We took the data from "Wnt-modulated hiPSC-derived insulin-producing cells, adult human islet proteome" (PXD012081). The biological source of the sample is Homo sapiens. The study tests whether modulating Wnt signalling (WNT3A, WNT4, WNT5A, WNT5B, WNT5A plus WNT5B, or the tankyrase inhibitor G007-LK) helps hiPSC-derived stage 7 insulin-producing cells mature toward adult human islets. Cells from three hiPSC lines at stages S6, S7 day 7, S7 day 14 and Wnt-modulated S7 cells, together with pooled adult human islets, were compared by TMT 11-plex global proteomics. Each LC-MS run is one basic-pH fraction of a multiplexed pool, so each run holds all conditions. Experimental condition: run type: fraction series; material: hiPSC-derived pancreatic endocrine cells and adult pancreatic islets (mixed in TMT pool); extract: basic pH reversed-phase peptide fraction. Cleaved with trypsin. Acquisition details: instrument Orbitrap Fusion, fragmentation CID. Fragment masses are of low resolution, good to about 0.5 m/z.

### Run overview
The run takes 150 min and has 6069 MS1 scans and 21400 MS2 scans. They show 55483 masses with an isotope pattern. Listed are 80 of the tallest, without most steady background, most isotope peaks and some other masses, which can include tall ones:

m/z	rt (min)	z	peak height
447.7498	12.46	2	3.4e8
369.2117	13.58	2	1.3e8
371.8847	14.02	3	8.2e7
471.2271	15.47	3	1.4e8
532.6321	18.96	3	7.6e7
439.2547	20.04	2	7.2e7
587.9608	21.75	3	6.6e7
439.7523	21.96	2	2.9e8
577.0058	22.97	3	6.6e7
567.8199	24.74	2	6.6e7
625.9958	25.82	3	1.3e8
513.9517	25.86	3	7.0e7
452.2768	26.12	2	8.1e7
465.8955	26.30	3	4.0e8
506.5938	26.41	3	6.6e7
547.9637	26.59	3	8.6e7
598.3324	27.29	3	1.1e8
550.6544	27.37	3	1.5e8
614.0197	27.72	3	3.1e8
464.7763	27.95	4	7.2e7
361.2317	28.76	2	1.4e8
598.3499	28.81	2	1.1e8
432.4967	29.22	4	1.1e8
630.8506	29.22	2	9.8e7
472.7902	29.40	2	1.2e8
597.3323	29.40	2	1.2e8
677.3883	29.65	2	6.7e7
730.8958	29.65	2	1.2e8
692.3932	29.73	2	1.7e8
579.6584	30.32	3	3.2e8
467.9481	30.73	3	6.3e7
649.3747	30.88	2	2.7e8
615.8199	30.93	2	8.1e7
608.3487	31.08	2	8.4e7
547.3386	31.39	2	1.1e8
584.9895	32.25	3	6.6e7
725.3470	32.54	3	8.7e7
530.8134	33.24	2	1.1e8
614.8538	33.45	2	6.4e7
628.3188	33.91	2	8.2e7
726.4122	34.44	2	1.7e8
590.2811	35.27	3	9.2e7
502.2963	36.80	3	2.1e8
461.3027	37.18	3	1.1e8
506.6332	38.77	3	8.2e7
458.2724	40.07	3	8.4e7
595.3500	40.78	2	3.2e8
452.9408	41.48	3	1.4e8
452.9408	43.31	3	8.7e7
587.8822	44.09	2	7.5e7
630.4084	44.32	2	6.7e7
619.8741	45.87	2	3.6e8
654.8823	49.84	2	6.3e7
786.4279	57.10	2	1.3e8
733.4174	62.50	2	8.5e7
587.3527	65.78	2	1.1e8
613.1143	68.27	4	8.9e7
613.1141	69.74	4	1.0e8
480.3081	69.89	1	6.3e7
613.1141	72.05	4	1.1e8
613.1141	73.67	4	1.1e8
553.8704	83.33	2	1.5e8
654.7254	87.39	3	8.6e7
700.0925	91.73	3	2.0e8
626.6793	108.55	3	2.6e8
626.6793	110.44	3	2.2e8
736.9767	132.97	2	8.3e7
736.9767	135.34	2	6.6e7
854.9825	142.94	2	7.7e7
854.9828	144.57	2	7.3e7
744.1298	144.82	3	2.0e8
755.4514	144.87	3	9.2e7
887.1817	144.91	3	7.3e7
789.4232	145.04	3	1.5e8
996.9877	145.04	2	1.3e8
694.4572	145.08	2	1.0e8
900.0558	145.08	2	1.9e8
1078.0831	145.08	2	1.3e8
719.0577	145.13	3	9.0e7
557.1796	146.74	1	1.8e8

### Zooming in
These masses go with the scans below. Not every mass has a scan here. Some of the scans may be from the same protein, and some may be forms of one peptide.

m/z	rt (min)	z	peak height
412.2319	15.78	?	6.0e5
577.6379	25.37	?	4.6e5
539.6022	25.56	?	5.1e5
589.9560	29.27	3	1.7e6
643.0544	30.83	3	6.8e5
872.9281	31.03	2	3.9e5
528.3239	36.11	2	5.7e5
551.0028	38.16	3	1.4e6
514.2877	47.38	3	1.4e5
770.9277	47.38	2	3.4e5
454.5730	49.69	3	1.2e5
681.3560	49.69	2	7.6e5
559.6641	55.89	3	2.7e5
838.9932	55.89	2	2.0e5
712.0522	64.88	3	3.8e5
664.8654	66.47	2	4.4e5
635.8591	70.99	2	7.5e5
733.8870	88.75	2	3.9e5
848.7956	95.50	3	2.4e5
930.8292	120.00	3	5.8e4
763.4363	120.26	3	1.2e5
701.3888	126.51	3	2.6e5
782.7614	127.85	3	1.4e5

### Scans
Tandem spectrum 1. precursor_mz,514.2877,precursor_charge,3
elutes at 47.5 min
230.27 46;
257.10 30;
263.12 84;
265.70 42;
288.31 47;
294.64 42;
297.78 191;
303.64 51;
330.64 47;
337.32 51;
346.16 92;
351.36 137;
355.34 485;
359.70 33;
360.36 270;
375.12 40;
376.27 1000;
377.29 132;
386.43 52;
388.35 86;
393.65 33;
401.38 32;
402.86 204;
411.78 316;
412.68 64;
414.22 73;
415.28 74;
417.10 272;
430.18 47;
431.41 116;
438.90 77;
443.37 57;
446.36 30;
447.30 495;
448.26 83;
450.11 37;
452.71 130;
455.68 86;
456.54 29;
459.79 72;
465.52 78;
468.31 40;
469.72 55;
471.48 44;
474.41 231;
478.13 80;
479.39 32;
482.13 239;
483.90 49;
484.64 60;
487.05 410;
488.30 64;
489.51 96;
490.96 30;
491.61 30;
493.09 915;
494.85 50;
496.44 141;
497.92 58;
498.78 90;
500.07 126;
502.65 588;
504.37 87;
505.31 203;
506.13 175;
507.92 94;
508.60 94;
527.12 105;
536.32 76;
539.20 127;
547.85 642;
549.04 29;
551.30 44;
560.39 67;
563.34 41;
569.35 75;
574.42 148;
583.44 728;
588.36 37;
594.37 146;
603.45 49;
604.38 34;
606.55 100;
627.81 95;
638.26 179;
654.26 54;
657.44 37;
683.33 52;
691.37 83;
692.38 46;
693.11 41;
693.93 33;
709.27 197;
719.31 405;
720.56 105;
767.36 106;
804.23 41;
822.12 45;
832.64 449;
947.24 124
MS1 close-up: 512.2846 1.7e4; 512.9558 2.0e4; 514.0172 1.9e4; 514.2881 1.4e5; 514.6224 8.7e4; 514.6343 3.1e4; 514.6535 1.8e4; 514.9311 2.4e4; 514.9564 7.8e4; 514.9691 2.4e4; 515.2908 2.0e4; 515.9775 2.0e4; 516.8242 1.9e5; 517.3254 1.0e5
Proposed sequence: (+229.16)-QM(+15.99)TLLDM(+15.99)AK(+229.16) - confident, 98%
Protein: Tyrosine-protein kinase BAZ1B (BAZ1B, Q9UIG0)
Marked peaks:
297.78  y3++
351.36  b4-H2O++
355.34  y4++
360.36  b4++
376.27  y1
377.29  y1 M+1
402.86  y5-H2O++
411.78  y5++
447.30  y2
448.26  y2 M+1
468.31  y6++
474.41  b6++
505.31  b2
508.60  prec-H2O+++
547.85  b7++
574.42  b8-H2O++
583.44  b8++
594.37  y3
691.37  y4-H2O or a4
709.27  y4
719.31  b4

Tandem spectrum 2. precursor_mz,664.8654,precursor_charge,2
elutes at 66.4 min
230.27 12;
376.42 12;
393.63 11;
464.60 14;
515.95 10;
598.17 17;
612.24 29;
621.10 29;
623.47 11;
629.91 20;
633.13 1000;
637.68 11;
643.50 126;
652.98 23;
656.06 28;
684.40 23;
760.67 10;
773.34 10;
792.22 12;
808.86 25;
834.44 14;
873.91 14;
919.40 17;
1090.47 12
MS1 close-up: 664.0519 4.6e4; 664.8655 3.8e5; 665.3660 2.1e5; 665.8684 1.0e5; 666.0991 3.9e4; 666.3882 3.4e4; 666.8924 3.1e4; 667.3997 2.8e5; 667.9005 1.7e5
Proposed sequence: (+229.16)-YAGYPM(+15.99)LIR - fairly confident, 90%
Protein: DnaJ homolog subfamily C member 13 (DNAJC13, O75165)
Marked peaks:
656.06  prec-H2O++
684.40  b4
808.86  y6

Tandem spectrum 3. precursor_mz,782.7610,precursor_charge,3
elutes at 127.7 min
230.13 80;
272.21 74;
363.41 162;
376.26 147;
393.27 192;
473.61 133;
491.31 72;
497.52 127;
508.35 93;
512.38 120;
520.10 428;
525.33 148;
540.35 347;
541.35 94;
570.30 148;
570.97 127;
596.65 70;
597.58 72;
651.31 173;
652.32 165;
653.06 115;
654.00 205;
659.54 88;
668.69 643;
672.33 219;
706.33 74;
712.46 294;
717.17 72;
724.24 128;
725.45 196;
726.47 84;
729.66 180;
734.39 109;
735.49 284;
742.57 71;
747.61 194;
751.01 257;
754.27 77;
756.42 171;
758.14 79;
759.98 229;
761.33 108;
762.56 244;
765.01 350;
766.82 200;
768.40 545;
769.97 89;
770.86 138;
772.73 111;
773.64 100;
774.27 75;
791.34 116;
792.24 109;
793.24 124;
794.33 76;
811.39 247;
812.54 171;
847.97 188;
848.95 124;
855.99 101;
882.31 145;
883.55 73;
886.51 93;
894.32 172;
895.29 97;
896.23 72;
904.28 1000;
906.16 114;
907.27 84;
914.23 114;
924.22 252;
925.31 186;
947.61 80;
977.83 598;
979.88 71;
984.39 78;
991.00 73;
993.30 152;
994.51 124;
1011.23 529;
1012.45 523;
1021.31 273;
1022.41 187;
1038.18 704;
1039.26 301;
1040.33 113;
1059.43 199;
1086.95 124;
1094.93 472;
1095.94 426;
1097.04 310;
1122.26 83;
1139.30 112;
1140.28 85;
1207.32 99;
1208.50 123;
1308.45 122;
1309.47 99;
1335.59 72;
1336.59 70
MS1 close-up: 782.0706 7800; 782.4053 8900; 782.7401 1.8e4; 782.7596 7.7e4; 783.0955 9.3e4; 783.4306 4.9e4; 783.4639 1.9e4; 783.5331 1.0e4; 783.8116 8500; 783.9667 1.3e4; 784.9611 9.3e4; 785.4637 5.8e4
Proposed sequence: (+229.16)-YFPSSLSPVTPSESLPRPR - confident, 99%
Protein: CXXC-type zinc finger protein 1 (CXXC1, Q9P0U4)
Marked peaks:
520.10  y9++
570.30  y10++
668.69  y12++
706.33  b4-H2O
724.24  b4
768.40  y14++
793.24  b5-H2O
794.33  b5-H2O M+1
904.28  y17++
906.16  b6-H2O
907.27  b6-H2O M+1
924.22  b6
925.31  b6 M+1
977.83  y18++
993.30  b7-H2O
1011.23  b7
1038.18  y9 or b17++
1139.30  y10
1140.28  y10 M+1
1207.32  b9
1308.45  b10
1309.47  b10 M+1
1335.59  y12
1336.59  y12 M+1

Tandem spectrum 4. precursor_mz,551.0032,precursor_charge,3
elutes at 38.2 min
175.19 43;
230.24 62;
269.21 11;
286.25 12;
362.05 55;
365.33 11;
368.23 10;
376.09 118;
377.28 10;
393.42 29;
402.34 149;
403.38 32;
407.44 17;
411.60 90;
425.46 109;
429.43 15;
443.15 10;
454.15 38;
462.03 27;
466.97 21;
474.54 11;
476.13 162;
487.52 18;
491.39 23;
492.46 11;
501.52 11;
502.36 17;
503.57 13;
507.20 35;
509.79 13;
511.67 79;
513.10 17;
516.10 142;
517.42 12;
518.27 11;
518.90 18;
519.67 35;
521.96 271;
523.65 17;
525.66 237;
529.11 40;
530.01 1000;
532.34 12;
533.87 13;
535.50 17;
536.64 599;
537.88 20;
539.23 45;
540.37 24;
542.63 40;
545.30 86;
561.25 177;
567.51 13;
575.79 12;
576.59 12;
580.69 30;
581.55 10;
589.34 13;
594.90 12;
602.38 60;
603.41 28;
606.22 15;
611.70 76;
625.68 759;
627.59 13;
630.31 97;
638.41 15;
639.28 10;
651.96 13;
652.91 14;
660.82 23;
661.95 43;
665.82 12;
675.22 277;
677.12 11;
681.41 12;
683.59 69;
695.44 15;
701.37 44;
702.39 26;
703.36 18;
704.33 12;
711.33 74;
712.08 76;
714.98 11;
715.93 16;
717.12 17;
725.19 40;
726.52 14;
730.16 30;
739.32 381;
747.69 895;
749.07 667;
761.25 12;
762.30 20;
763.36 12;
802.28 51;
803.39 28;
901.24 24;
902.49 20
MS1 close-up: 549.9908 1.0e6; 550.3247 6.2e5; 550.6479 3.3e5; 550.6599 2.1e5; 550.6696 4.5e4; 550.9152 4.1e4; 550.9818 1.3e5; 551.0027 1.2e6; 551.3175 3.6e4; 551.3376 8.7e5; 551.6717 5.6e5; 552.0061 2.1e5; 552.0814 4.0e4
Proposed sequence: (+229.16)-YK(+229.16)VTVAEVQR - confident, 99%
Protein: Transcription factor AP-2 gamma (TFAP2C, Q92754) (or a close relative)
Marked peaks:
175.19  y1
376.09  b2++
402.34  y3
403.38  y3 M+1
425.46  b3++
476.13  b4++
525.66  b5++
545.30  prec-H2O+++
561.25  b6++
602.38  y5
603.41  y5 M+1
625.68  b7++
630.31  y9++
675.22  b8++
701.37  y6
702.39  y6 M+1
739.32  b9++

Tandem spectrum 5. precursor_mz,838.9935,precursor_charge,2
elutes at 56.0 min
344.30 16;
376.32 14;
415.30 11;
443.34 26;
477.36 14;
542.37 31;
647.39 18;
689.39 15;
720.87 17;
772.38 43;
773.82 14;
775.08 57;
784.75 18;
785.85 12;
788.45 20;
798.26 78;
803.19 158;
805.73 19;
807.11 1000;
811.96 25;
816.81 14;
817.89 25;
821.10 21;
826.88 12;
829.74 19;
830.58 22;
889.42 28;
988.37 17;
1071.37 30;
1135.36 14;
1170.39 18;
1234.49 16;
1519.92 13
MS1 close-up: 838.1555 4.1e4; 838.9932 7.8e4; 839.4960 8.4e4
Proposed sequence: (+229.16)-NVVM(+15.99)VNQGLTK(+229.16) - fairly confident, 90%
Protein: G2/mitotic-specific cyclin-B1 (CCNB1, P14635)
Marked peaks:
376.32  y1
443.34  b2
477.36  y2
542.37  b3
647.39  y4
788.45  b5
889.42  y6

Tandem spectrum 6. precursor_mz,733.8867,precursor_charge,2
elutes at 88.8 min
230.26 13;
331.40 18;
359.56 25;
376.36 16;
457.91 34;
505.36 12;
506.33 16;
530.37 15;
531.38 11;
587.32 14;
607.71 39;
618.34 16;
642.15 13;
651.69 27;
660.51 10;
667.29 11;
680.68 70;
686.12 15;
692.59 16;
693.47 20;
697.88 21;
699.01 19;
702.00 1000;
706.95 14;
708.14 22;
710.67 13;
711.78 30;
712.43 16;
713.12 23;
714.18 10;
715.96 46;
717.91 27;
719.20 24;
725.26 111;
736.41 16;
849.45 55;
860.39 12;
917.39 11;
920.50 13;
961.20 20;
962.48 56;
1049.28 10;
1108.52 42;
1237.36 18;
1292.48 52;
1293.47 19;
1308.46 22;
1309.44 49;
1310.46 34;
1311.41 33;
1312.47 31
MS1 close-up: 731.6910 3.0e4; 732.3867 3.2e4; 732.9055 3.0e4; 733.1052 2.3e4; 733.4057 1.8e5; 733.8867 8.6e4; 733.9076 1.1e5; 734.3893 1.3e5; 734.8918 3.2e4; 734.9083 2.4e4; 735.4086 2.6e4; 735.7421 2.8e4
Proposed sequence: (+229.16)-EFTELLSQDR - confident, 99%
Protein: Transcription factor AP-2 gamma (TFAP2C, Q92754)
Marked peaks:
708.14  a4
849.45  b5
962.48  b6
1108.52  y9
1292.48  b9
1293.47  b9 M+1

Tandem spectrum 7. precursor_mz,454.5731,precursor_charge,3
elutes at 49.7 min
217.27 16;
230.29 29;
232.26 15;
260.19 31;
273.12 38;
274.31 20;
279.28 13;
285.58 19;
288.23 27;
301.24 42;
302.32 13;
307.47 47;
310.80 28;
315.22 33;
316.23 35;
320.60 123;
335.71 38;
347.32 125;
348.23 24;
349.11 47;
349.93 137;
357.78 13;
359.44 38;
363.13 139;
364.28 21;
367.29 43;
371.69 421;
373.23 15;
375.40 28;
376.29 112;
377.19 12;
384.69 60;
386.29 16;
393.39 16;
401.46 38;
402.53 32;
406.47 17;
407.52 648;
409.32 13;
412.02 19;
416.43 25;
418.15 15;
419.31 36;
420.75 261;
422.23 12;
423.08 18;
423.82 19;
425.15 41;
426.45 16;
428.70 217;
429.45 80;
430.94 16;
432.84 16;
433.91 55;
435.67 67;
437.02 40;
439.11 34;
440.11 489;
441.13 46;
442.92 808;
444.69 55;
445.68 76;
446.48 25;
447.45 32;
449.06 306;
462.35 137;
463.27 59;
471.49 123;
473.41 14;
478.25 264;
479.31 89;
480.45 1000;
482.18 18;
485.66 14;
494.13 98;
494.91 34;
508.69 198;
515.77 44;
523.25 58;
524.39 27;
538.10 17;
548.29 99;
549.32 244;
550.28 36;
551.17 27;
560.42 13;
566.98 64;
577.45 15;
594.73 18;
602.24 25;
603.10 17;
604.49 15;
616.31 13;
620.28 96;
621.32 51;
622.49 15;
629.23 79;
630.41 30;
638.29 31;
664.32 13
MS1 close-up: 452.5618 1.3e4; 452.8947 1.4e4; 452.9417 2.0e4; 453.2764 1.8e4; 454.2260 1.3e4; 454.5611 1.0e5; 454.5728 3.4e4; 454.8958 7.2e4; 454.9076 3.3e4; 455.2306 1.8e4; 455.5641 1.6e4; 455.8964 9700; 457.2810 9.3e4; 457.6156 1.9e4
Proposed sequence: (+229.16)-TM(+15.99)AAGDPANLR - fairly confident, 85%
Protein: Protein DOP1B (DOP1B, Q9Y3R5)
Marked peaks:
288.23  y2
371.69  y7++
407.52  y8++
442.92  y9++
478.25  b2
479.31  b2 M+1
480.45  b8++
549.32  b3
550.28  b3 M+1
620.28  b4
621.32  b4 M+1

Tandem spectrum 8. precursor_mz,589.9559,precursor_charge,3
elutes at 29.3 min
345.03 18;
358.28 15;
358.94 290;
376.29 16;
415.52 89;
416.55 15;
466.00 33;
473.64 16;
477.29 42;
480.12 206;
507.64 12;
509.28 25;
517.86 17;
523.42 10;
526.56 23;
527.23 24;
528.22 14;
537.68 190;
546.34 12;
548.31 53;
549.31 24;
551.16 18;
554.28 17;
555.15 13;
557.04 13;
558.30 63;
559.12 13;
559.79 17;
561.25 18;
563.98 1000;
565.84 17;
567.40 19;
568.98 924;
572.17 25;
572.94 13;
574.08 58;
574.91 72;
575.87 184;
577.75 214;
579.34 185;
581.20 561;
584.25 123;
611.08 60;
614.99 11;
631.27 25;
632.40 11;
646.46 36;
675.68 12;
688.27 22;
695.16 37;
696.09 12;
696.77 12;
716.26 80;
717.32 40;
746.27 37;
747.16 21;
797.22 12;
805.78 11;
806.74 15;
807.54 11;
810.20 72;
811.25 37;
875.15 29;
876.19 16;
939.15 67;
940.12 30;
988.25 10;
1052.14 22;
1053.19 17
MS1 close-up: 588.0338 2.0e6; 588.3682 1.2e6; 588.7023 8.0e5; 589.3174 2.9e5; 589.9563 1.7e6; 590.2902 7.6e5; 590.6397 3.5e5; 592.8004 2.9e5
Proposed sequence: (+229.16)-YSVHLEDM(+15.99)ATNSR - confident, 99%
Protein: Vezatin (VEZT, Q9HBM0)
Marked peaks:
358.94  b4++ or y3-NH3
415.52  b5++
477.29  y4
480.12  b2
526.56  y9++
537.68  b7++
548.31  y5
549.31  y5 M+1
579.34  b3
584.25  prec-H2O+++
646.46  b9++
695.16  y6
696.09  y6 M+1
716.26  b4
717.32  b4 M+1
810.20  y7
939.15  y8
940.12  y8 M+1

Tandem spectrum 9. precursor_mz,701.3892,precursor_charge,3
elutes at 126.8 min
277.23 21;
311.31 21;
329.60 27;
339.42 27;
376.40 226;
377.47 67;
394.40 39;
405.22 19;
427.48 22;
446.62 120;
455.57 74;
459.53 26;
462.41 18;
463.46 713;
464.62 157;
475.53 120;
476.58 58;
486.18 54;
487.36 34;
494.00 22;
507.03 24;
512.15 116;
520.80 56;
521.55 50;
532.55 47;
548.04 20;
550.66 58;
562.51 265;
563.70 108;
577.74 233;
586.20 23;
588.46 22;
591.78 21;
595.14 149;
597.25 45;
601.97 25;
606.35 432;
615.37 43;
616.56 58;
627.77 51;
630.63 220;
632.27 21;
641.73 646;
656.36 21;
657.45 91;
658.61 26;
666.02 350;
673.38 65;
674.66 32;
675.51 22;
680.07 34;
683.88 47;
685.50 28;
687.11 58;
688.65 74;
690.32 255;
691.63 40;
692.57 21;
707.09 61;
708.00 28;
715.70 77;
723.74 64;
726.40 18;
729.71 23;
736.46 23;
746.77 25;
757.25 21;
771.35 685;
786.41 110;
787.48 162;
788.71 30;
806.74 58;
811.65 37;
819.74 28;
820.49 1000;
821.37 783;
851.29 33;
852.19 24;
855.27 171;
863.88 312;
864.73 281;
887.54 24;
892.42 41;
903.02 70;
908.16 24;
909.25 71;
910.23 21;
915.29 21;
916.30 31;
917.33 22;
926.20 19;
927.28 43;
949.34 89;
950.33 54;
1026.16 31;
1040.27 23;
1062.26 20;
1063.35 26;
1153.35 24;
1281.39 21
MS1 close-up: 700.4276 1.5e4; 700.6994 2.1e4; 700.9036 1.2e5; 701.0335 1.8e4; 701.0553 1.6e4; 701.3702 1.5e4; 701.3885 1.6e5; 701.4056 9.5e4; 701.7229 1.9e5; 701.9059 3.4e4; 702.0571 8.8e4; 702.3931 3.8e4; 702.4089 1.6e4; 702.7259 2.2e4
Proposed sequence: (+229.16)-GGHVDLTMLGAMQVSK(+229.16) - confident, 99%
Protein: Succinyl-CoA:3-ketoacid coenzyme A transferase 1, mitochondrial (OXCT1, P55809)
Marked peaks:
376.40  y1
377.47  y1 M+1
446.62  y6++ or b7-H2O++
463.46  y2
464.62  y2 M+1
475.53  y7++
562.51  y3
563.70  y3 M+1
577.74  b9++
641.73  b11++
690.32  y4
771.35  b13++
820.49  b14++
863.88  b15++
892.42  y6
949.34  y7
950.33  y7 M+1

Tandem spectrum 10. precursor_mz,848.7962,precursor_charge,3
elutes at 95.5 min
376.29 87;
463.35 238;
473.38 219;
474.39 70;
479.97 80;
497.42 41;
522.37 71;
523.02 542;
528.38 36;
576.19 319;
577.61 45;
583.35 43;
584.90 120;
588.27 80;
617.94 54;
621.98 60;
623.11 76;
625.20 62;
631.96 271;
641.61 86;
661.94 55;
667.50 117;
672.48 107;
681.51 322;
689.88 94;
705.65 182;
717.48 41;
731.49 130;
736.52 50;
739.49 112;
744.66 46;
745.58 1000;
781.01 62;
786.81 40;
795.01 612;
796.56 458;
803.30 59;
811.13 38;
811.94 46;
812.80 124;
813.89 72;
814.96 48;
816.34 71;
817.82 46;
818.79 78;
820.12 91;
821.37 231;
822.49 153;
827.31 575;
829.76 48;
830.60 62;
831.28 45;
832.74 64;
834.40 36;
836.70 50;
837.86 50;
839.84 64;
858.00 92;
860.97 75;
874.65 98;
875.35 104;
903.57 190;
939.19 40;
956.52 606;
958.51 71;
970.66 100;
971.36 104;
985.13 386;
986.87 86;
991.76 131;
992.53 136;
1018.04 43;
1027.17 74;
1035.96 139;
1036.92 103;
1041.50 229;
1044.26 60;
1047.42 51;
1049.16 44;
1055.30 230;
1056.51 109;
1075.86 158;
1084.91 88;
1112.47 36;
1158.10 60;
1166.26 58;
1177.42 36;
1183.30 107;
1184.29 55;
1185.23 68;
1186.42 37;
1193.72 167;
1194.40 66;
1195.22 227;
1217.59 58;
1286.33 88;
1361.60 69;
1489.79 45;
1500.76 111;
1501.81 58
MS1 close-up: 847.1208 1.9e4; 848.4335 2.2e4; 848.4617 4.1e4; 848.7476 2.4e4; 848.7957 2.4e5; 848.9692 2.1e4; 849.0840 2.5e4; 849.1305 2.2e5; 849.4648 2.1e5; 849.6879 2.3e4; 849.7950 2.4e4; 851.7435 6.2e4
Proposed sequence: (+229.16)-ASK(+229.16)PSDMSVQVC(+57.02)GYISK(+229.16) - confident, 99%
Protein: DnaJ homolog subfamily C member 13 (DNAJC13, O75165)
Marked peaks:
376.29  y1
463.35  y2
523.02  b6++
576.19  y3
588.27  b7++
631.96  b8++
672.48  b9-H2O++
681.51  b9++
717.48  a3
739.49  y4
745.58  b3 or b10++
795.01  b11++
796.56  y5
875.35  b12++
903.57  b13++
956.52  y6
985.13  b14++
1041.50  b15++
1084.91  b16++
1489.79  b10
1500.76  y11
1501.81  y11 M+1

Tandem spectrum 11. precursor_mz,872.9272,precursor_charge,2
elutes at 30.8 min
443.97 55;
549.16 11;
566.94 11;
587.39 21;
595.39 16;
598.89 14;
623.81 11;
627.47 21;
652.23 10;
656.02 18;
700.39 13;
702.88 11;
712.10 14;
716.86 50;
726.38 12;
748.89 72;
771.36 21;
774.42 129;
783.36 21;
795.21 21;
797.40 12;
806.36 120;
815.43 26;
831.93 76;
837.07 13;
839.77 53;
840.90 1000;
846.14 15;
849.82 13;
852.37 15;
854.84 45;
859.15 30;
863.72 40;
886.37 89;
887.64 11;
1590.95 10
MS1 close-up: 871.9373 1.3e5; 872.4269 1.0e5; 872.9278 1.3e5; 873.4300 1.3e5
Proposed sequence: (+229.16)-K(+229.16)LADM(+15.99)YGGGEDD - confident, 99%
Protein: Cadherin-3 (CDH3, P22223) (or a close relative)
Marked peaks:
587.39  b1
627.47  b7++
700.39  b2
748.89  b10++
771.36  b3
806.36  b11++
859.15  y8
863.72  prec-H2O++
886.37  b4

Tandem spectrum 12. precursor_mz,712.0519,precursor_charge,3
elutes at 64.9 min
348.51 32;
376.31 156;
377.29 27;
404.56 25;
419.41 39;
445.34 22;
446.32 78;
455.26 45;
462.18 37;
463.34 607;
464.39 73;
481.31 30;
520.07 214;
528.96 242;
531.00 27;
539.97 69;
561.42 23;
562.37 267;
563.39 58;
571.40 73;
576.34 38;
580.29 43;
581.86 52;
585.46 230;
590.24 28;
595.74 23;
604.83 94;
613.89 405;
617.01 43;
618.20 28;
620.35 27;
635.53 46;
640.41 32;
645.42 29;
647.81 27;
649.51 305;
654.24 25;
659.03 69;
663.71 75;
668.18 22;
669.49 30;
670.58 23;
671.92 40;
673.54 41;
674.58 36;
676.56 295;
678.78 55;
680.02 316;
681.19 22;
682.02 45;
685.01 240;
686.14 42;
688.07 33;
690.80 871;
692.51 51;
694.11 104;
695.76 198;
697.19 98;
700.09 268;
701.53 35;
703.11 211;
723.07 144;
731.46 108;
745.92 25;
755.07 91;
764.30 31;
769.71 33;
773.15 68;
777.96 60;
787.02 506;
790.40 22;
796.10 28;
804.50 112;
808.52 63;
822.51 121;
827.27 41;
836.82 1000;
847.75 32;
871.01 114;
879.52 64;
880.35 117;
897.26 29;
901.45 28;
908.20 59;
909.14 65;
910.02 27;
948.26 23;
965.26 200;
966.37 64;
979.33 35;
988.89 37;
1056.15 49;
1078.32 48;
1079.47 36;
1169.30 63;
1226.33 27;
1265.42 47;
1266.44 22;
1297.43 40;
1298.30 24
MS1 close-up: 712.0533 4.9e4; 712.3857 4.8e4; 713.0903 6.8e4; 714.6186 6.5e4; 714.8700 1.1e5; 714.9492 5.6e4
Against scan 9, the neutral mass is about 31.99 Da heavier. Shared peaks include scan 9's y1, y2, y3 and y4. Shifted by that mass, divided by the ion's charge: scan 9's b13++ to 787.02, b14++ to 836.82, b15++ to 880.35.
Proposed sequence: (+229.16)-GGHVDLTM(+15.99)LGAM(+15.99)QVSK(+229.16) - confident, 99%
Protein: Succinyl-CoA:3-ketoacid coenzyme A transferase 1, mitochondrial (OXCT1, P55809)
Marked peaks:
376.31  y1
377.29  y1 M+1
463.34  y2
464.39  y2 M+1
481.31  b3
520.07  b8-H2O++
528.96  b8++
562.37  y3
563.39  y3 M+1
580.29  b4
585.46  b9++
649.51  b11++
690.80  y4
723.07  b12++
787.02  b13++
808.52  b6
836.82  b14++
871.01  b15-H2O++
880.35  b15++

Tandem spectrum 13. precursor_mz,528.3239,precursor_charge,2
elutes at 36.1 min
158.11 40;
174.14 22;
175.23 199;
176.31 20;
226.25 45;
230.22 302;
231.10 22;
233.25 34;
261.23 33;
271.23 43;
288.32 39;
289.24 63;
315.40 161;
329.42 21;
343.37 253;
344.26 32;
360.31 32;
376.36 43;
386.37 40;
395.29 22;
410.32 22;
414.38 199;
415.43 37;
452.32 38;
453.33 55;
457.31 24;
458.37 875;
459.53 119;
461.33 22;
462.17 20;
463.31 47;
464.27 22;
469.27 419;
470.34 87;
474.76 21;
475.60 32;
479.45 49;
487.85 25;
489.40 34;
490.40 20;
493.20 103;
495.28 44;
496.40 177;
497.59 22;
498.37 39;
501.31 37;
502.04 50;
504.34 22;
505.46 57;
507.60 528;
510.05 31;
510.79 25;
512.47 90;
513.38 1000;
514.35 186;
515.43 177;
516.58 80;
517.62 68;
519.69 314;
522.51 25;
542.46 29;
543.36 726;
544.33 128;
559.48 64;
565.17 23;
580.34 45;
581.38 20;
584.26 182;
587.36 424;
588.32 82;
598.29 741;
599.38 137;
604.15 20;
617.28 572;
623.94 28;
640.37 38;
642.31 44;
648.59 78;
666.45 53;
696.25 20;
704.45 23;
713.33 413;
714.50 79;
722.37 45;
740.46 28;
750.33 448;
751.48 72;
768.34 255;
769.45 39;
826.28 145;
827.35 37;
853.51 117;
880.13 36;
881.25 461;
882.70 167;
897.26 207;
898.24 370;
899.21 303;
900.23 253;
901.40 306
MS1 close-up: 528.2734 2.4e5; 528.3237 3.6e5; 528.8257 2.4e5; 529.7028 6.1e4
Proposed sequence: (+229.16)-LAEPQLR - confident, 99%
Protein: DNA repair protein complementing XP-C cells (XPC, Q01831)
Marked peaks:
158.11  y1-NH3
175.23  y1
271.23  y2-NH3
288.32  y2
315.40  a1
343.37  b1
386.37  a2
414.38  b2
415.43  b2 M+1
496.40  y4-NH3
497.59  y4-NH3 M+1
513.38  y4
514.35  y4 M+1
519.69  prec-H2O++
543.36  b3
544.33  b3 M+1
640.37  b4
642.31  y5
713.33  y6
714.50  y6 M+1
768.34  b5
769.45  b5 M+1

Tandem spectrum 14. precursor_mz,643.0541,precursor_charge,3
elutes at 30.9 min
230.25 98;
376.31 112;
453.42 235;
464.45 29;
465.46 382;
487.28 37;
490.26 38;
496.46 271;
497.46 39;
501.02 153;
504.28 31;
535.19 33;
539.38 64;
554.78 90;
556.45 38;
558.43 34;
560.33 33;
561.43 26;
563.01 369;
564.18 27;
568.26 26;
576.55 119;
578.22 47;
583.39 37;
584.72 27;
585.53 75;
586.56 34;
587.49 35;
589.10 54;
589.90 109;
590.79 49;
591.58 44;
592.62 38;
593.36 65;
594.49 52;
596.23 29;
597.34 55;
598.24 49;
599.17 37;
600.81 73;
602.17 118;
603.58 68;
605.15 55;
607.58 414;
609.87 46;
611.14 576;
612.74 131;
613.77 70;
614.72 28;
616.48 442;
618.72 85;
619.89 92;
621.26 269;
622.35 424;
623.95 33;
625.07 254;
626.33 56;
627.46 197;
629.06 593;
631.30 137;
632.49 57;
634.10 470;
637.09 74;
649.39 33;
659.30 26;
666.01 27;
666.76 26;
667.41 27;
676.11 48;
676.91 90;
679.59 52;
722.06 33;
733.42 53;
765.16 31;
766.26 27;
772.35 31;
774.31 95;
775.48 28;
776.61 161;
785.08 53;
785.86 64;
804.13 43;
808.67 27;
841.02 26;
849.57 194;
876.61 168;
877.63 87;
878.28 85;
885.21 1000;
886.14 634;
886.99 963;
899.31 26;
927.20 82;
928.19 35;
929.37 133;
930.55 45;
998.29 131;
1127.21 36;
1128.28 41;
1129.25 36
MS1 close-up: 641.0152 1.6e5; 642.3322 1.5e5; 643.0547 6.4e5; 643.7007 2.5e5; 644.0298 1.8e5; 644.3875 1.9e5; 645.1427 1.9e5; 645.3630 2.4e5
Proposed sequence: none found

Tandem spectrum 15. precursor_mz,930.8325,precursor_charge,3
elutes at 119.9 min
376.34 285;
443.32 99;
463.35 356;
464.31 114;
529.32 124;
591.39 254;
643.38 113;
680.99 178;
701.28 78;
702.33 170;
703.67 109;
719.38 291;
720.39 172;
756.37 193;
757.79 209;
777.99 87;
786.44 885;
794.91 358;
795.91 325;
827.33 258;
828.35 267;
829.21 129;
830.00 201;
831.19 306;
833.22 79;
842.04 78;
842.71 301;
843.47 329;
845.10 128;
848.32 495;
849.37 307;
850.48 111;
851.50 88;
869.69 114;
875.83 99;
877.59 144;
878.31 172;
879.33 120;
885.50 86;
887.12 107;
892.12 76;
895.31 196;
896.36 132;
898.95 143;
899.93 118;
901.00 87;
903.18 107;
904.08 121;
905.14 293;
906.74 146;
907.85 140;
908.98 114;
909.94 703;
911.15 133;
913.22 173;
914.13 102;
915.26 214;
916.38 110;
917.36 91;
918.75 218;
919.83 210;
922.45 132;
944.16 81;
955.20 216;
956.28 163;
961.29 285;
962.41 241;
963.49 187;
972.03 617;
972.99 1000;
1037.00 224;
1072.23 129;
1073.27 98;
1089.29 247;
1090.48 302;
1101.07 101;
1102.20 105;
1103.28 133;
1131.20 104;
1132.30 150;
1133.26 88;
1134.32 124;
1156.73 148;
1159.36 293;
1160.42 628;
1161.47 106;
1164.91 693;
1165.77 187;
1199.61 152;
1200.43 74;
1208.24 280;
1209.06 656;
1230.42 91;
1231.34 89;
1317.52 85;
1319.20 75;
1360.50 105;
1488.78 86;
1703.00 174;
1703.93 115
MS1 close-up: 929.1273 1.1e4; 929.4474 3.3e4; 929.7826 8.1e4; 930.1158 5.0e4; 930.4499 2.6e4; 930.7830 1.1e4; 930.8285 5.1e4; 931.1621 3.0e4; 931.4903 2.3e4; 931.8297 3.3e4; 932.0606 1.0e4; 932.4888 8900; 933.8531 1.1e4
Proposed sequence: (+229.16)-DALNLAQM(+15.99)QEQTLQLEQQSK(+229.16) - confident, 99%
Protein: ATPase family AAA domain-containing protein 3A (ATAD3A, Q9NVI7) (or a close relative)
Marked peaks:
376.34  y1
463.35  y2
464.31  y2 M+1
529.32  b3
591.39  y3
643.38  b4
701.28  y4-H2O
702.33  y4-NH3
719.38  y4
720.39  y4 M+1
756.37  b5
794.91  b12++
827.33  b6
842.71  b13-H2O++
845.10  y12++
848.32  y5
849.37  y5 M+1
918.75  y13++
972.03  b15++
1164.91  b18++
1208.24  b19++
1230.42  b9

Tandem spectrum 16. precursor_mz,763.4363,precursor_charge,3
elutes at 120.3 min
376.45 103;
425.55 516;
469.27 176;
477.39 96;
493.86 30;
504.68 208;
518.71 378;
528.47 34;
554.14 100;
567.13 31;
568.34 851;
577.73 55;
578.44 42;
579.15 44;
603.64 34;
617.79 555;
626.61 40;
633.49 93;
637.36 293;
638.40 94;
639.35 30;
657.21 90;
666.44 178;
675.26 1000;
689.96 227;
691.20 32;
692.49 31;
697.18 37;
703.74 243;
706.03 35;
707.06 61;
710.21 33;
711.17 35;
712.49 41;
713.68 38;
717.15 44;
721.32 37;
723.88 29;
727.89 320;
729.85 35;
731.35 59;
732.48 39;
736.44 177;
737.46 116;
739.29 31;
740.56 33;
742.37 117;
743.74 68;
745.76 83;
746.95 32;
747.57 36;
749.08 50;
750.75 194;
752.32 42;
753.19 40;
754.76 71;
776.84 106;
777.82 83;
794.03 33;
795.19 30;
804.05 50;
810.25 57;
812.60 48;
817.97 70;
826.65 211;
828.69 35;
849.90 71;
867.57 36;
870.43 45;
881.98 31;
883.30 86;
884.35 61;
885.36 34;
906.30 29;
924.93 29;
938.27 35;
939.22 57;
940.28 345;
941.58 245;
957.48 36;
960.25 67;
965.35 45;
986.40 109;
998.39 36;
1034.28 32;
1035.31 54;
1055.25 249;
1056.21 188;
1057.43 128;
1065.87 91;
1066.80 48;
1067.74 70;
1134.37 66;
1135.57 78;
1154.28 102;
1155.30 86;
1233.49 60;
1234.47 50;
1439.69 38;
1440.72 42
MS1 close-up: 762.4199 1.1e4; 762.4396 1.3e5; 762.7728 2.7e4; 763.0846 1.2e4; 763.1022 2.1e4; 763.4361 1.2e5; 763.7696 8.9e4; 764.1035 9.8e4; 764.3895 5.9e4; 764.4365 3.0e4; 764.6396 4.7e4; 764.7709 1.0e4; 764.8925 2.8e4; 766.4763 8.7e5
Proposed sequence: (+229.16)-K(+229.16)FDSVVVN(+0.98)GFVC(+57.02)TK(+229.16) - fairly confident, 90%
Protein: 1-phosphatidylinositol 3-phosphate 5-kinase (PIKFYVE, Q9Y2I7)
Marked peaks:
376.45  y1
425.55  b3++
469.27  b4++
477.39  y2
518.71  b5++
528.47  y7++
568.34  b6++
617.79  b7++
637.36  y3
638.40  y3 M+1
675.26  b8++
703.74  b9++
736.44  y4
776.84  b10++
826.65  b11++
883.30  y5
884.35  y5 M+1
940.28  y6
1439.69  y11
1440.72  y11 M+1

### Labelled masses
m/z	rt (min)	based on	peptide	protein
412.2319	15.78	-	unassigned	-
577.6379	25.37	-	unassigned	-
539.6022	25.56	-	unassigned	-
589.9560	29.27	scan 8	(+229.16)-YSVHLEDM(+15.99)ATNSR	VEZT
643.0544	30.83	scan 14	unassigned	-
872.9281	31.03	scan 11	(+229.16)-K(+229.16)LADM(+15.99)YGGGEDD	CDH3 (or a close relative)
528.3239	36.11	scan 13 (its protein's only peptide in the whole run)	(+229.16)-LAEPQLR	XPC (rests on one peptide)
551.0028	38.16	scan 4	(+229.16)-YK(+229.16)VTVAEVQR	TFAP2C (or a close relative)
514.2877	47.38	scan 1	(+229.16)-QM(+15.99)TLLDM(+15.99)AK(+229.16)	BAZ1B
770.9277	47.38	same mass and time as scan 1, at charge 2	(+229.16)-QM(+15.99)TLLDM(+15.99)AK(+229.16)	BAZ1B
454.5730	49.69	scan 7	(+229.16)-TM(+15.99)AAGDPANLR	DOP1B
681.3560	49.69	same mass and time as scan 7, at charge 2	(+229.16)-TM(+15.99)AAGDPANLR	DOP1B
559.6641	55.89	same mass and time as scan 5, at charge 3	(+229.16)-NVVM(+15.99)VNQGLTK(+229.16)	CCNB1
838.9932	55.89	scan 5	(+229.16)-NVVM(+15.99)VNQGLTK(+229.16)	CCNB1
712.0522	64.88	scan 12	(+229.16)-GGHVDLTM(+15.99)LGAM(+15.99)QVSK(+229.16)	OXCT1
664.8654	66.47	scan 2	(+229.16)-YAGYPM(+15.99)LIR	DNAJC13
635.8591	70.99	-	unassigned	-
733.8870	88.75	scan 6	(+229.16)-EFTELLSQDR	TFAP2C
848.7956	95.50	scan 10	(+229.16)-ASK(+229.16)PSDMSVQVC(+57.02)GYISK(+229.16)	DNAJC13
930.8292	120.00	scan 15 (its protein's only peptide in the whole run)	(+229.16)-DALNLAQM(+15.99)QEQTLQLEQQSK(+229.16)	ATAD3A (or a close relative) (rests on one peptide)
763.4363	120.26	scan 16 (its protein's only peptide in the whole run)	(+229.16)-K(+229.16)FDSVVVN(+0.98)GFVC(+57.02)TK(+229.16)	PIKFYVE (rests on one peptide)
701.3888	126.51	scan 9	(+229.16)-GGHVDLTMLGAMQVSK(+229.16)	OXCT1
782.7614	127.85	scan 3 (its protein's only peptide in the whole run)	(+229.16)-YFPSSLSPVTPSESLPRPR	CXXC1 (rests on one peptide)

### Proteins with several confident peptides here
- Scans 2 and 10: 2 peptides of DnaJ homolog subfamily C member 13 (DNAJC13, O75165). These scans cover residues 1392-1400 and 1463-1479 of its 2243 residues.
- Scans 4 and 6: 2 peptides of Transcription factor AP-2 gamma (TFAP2C, Q92754). These scans cover residues 240-249 and 361-370 of its 450 residues. 1 of the peptides could also come from a close relative.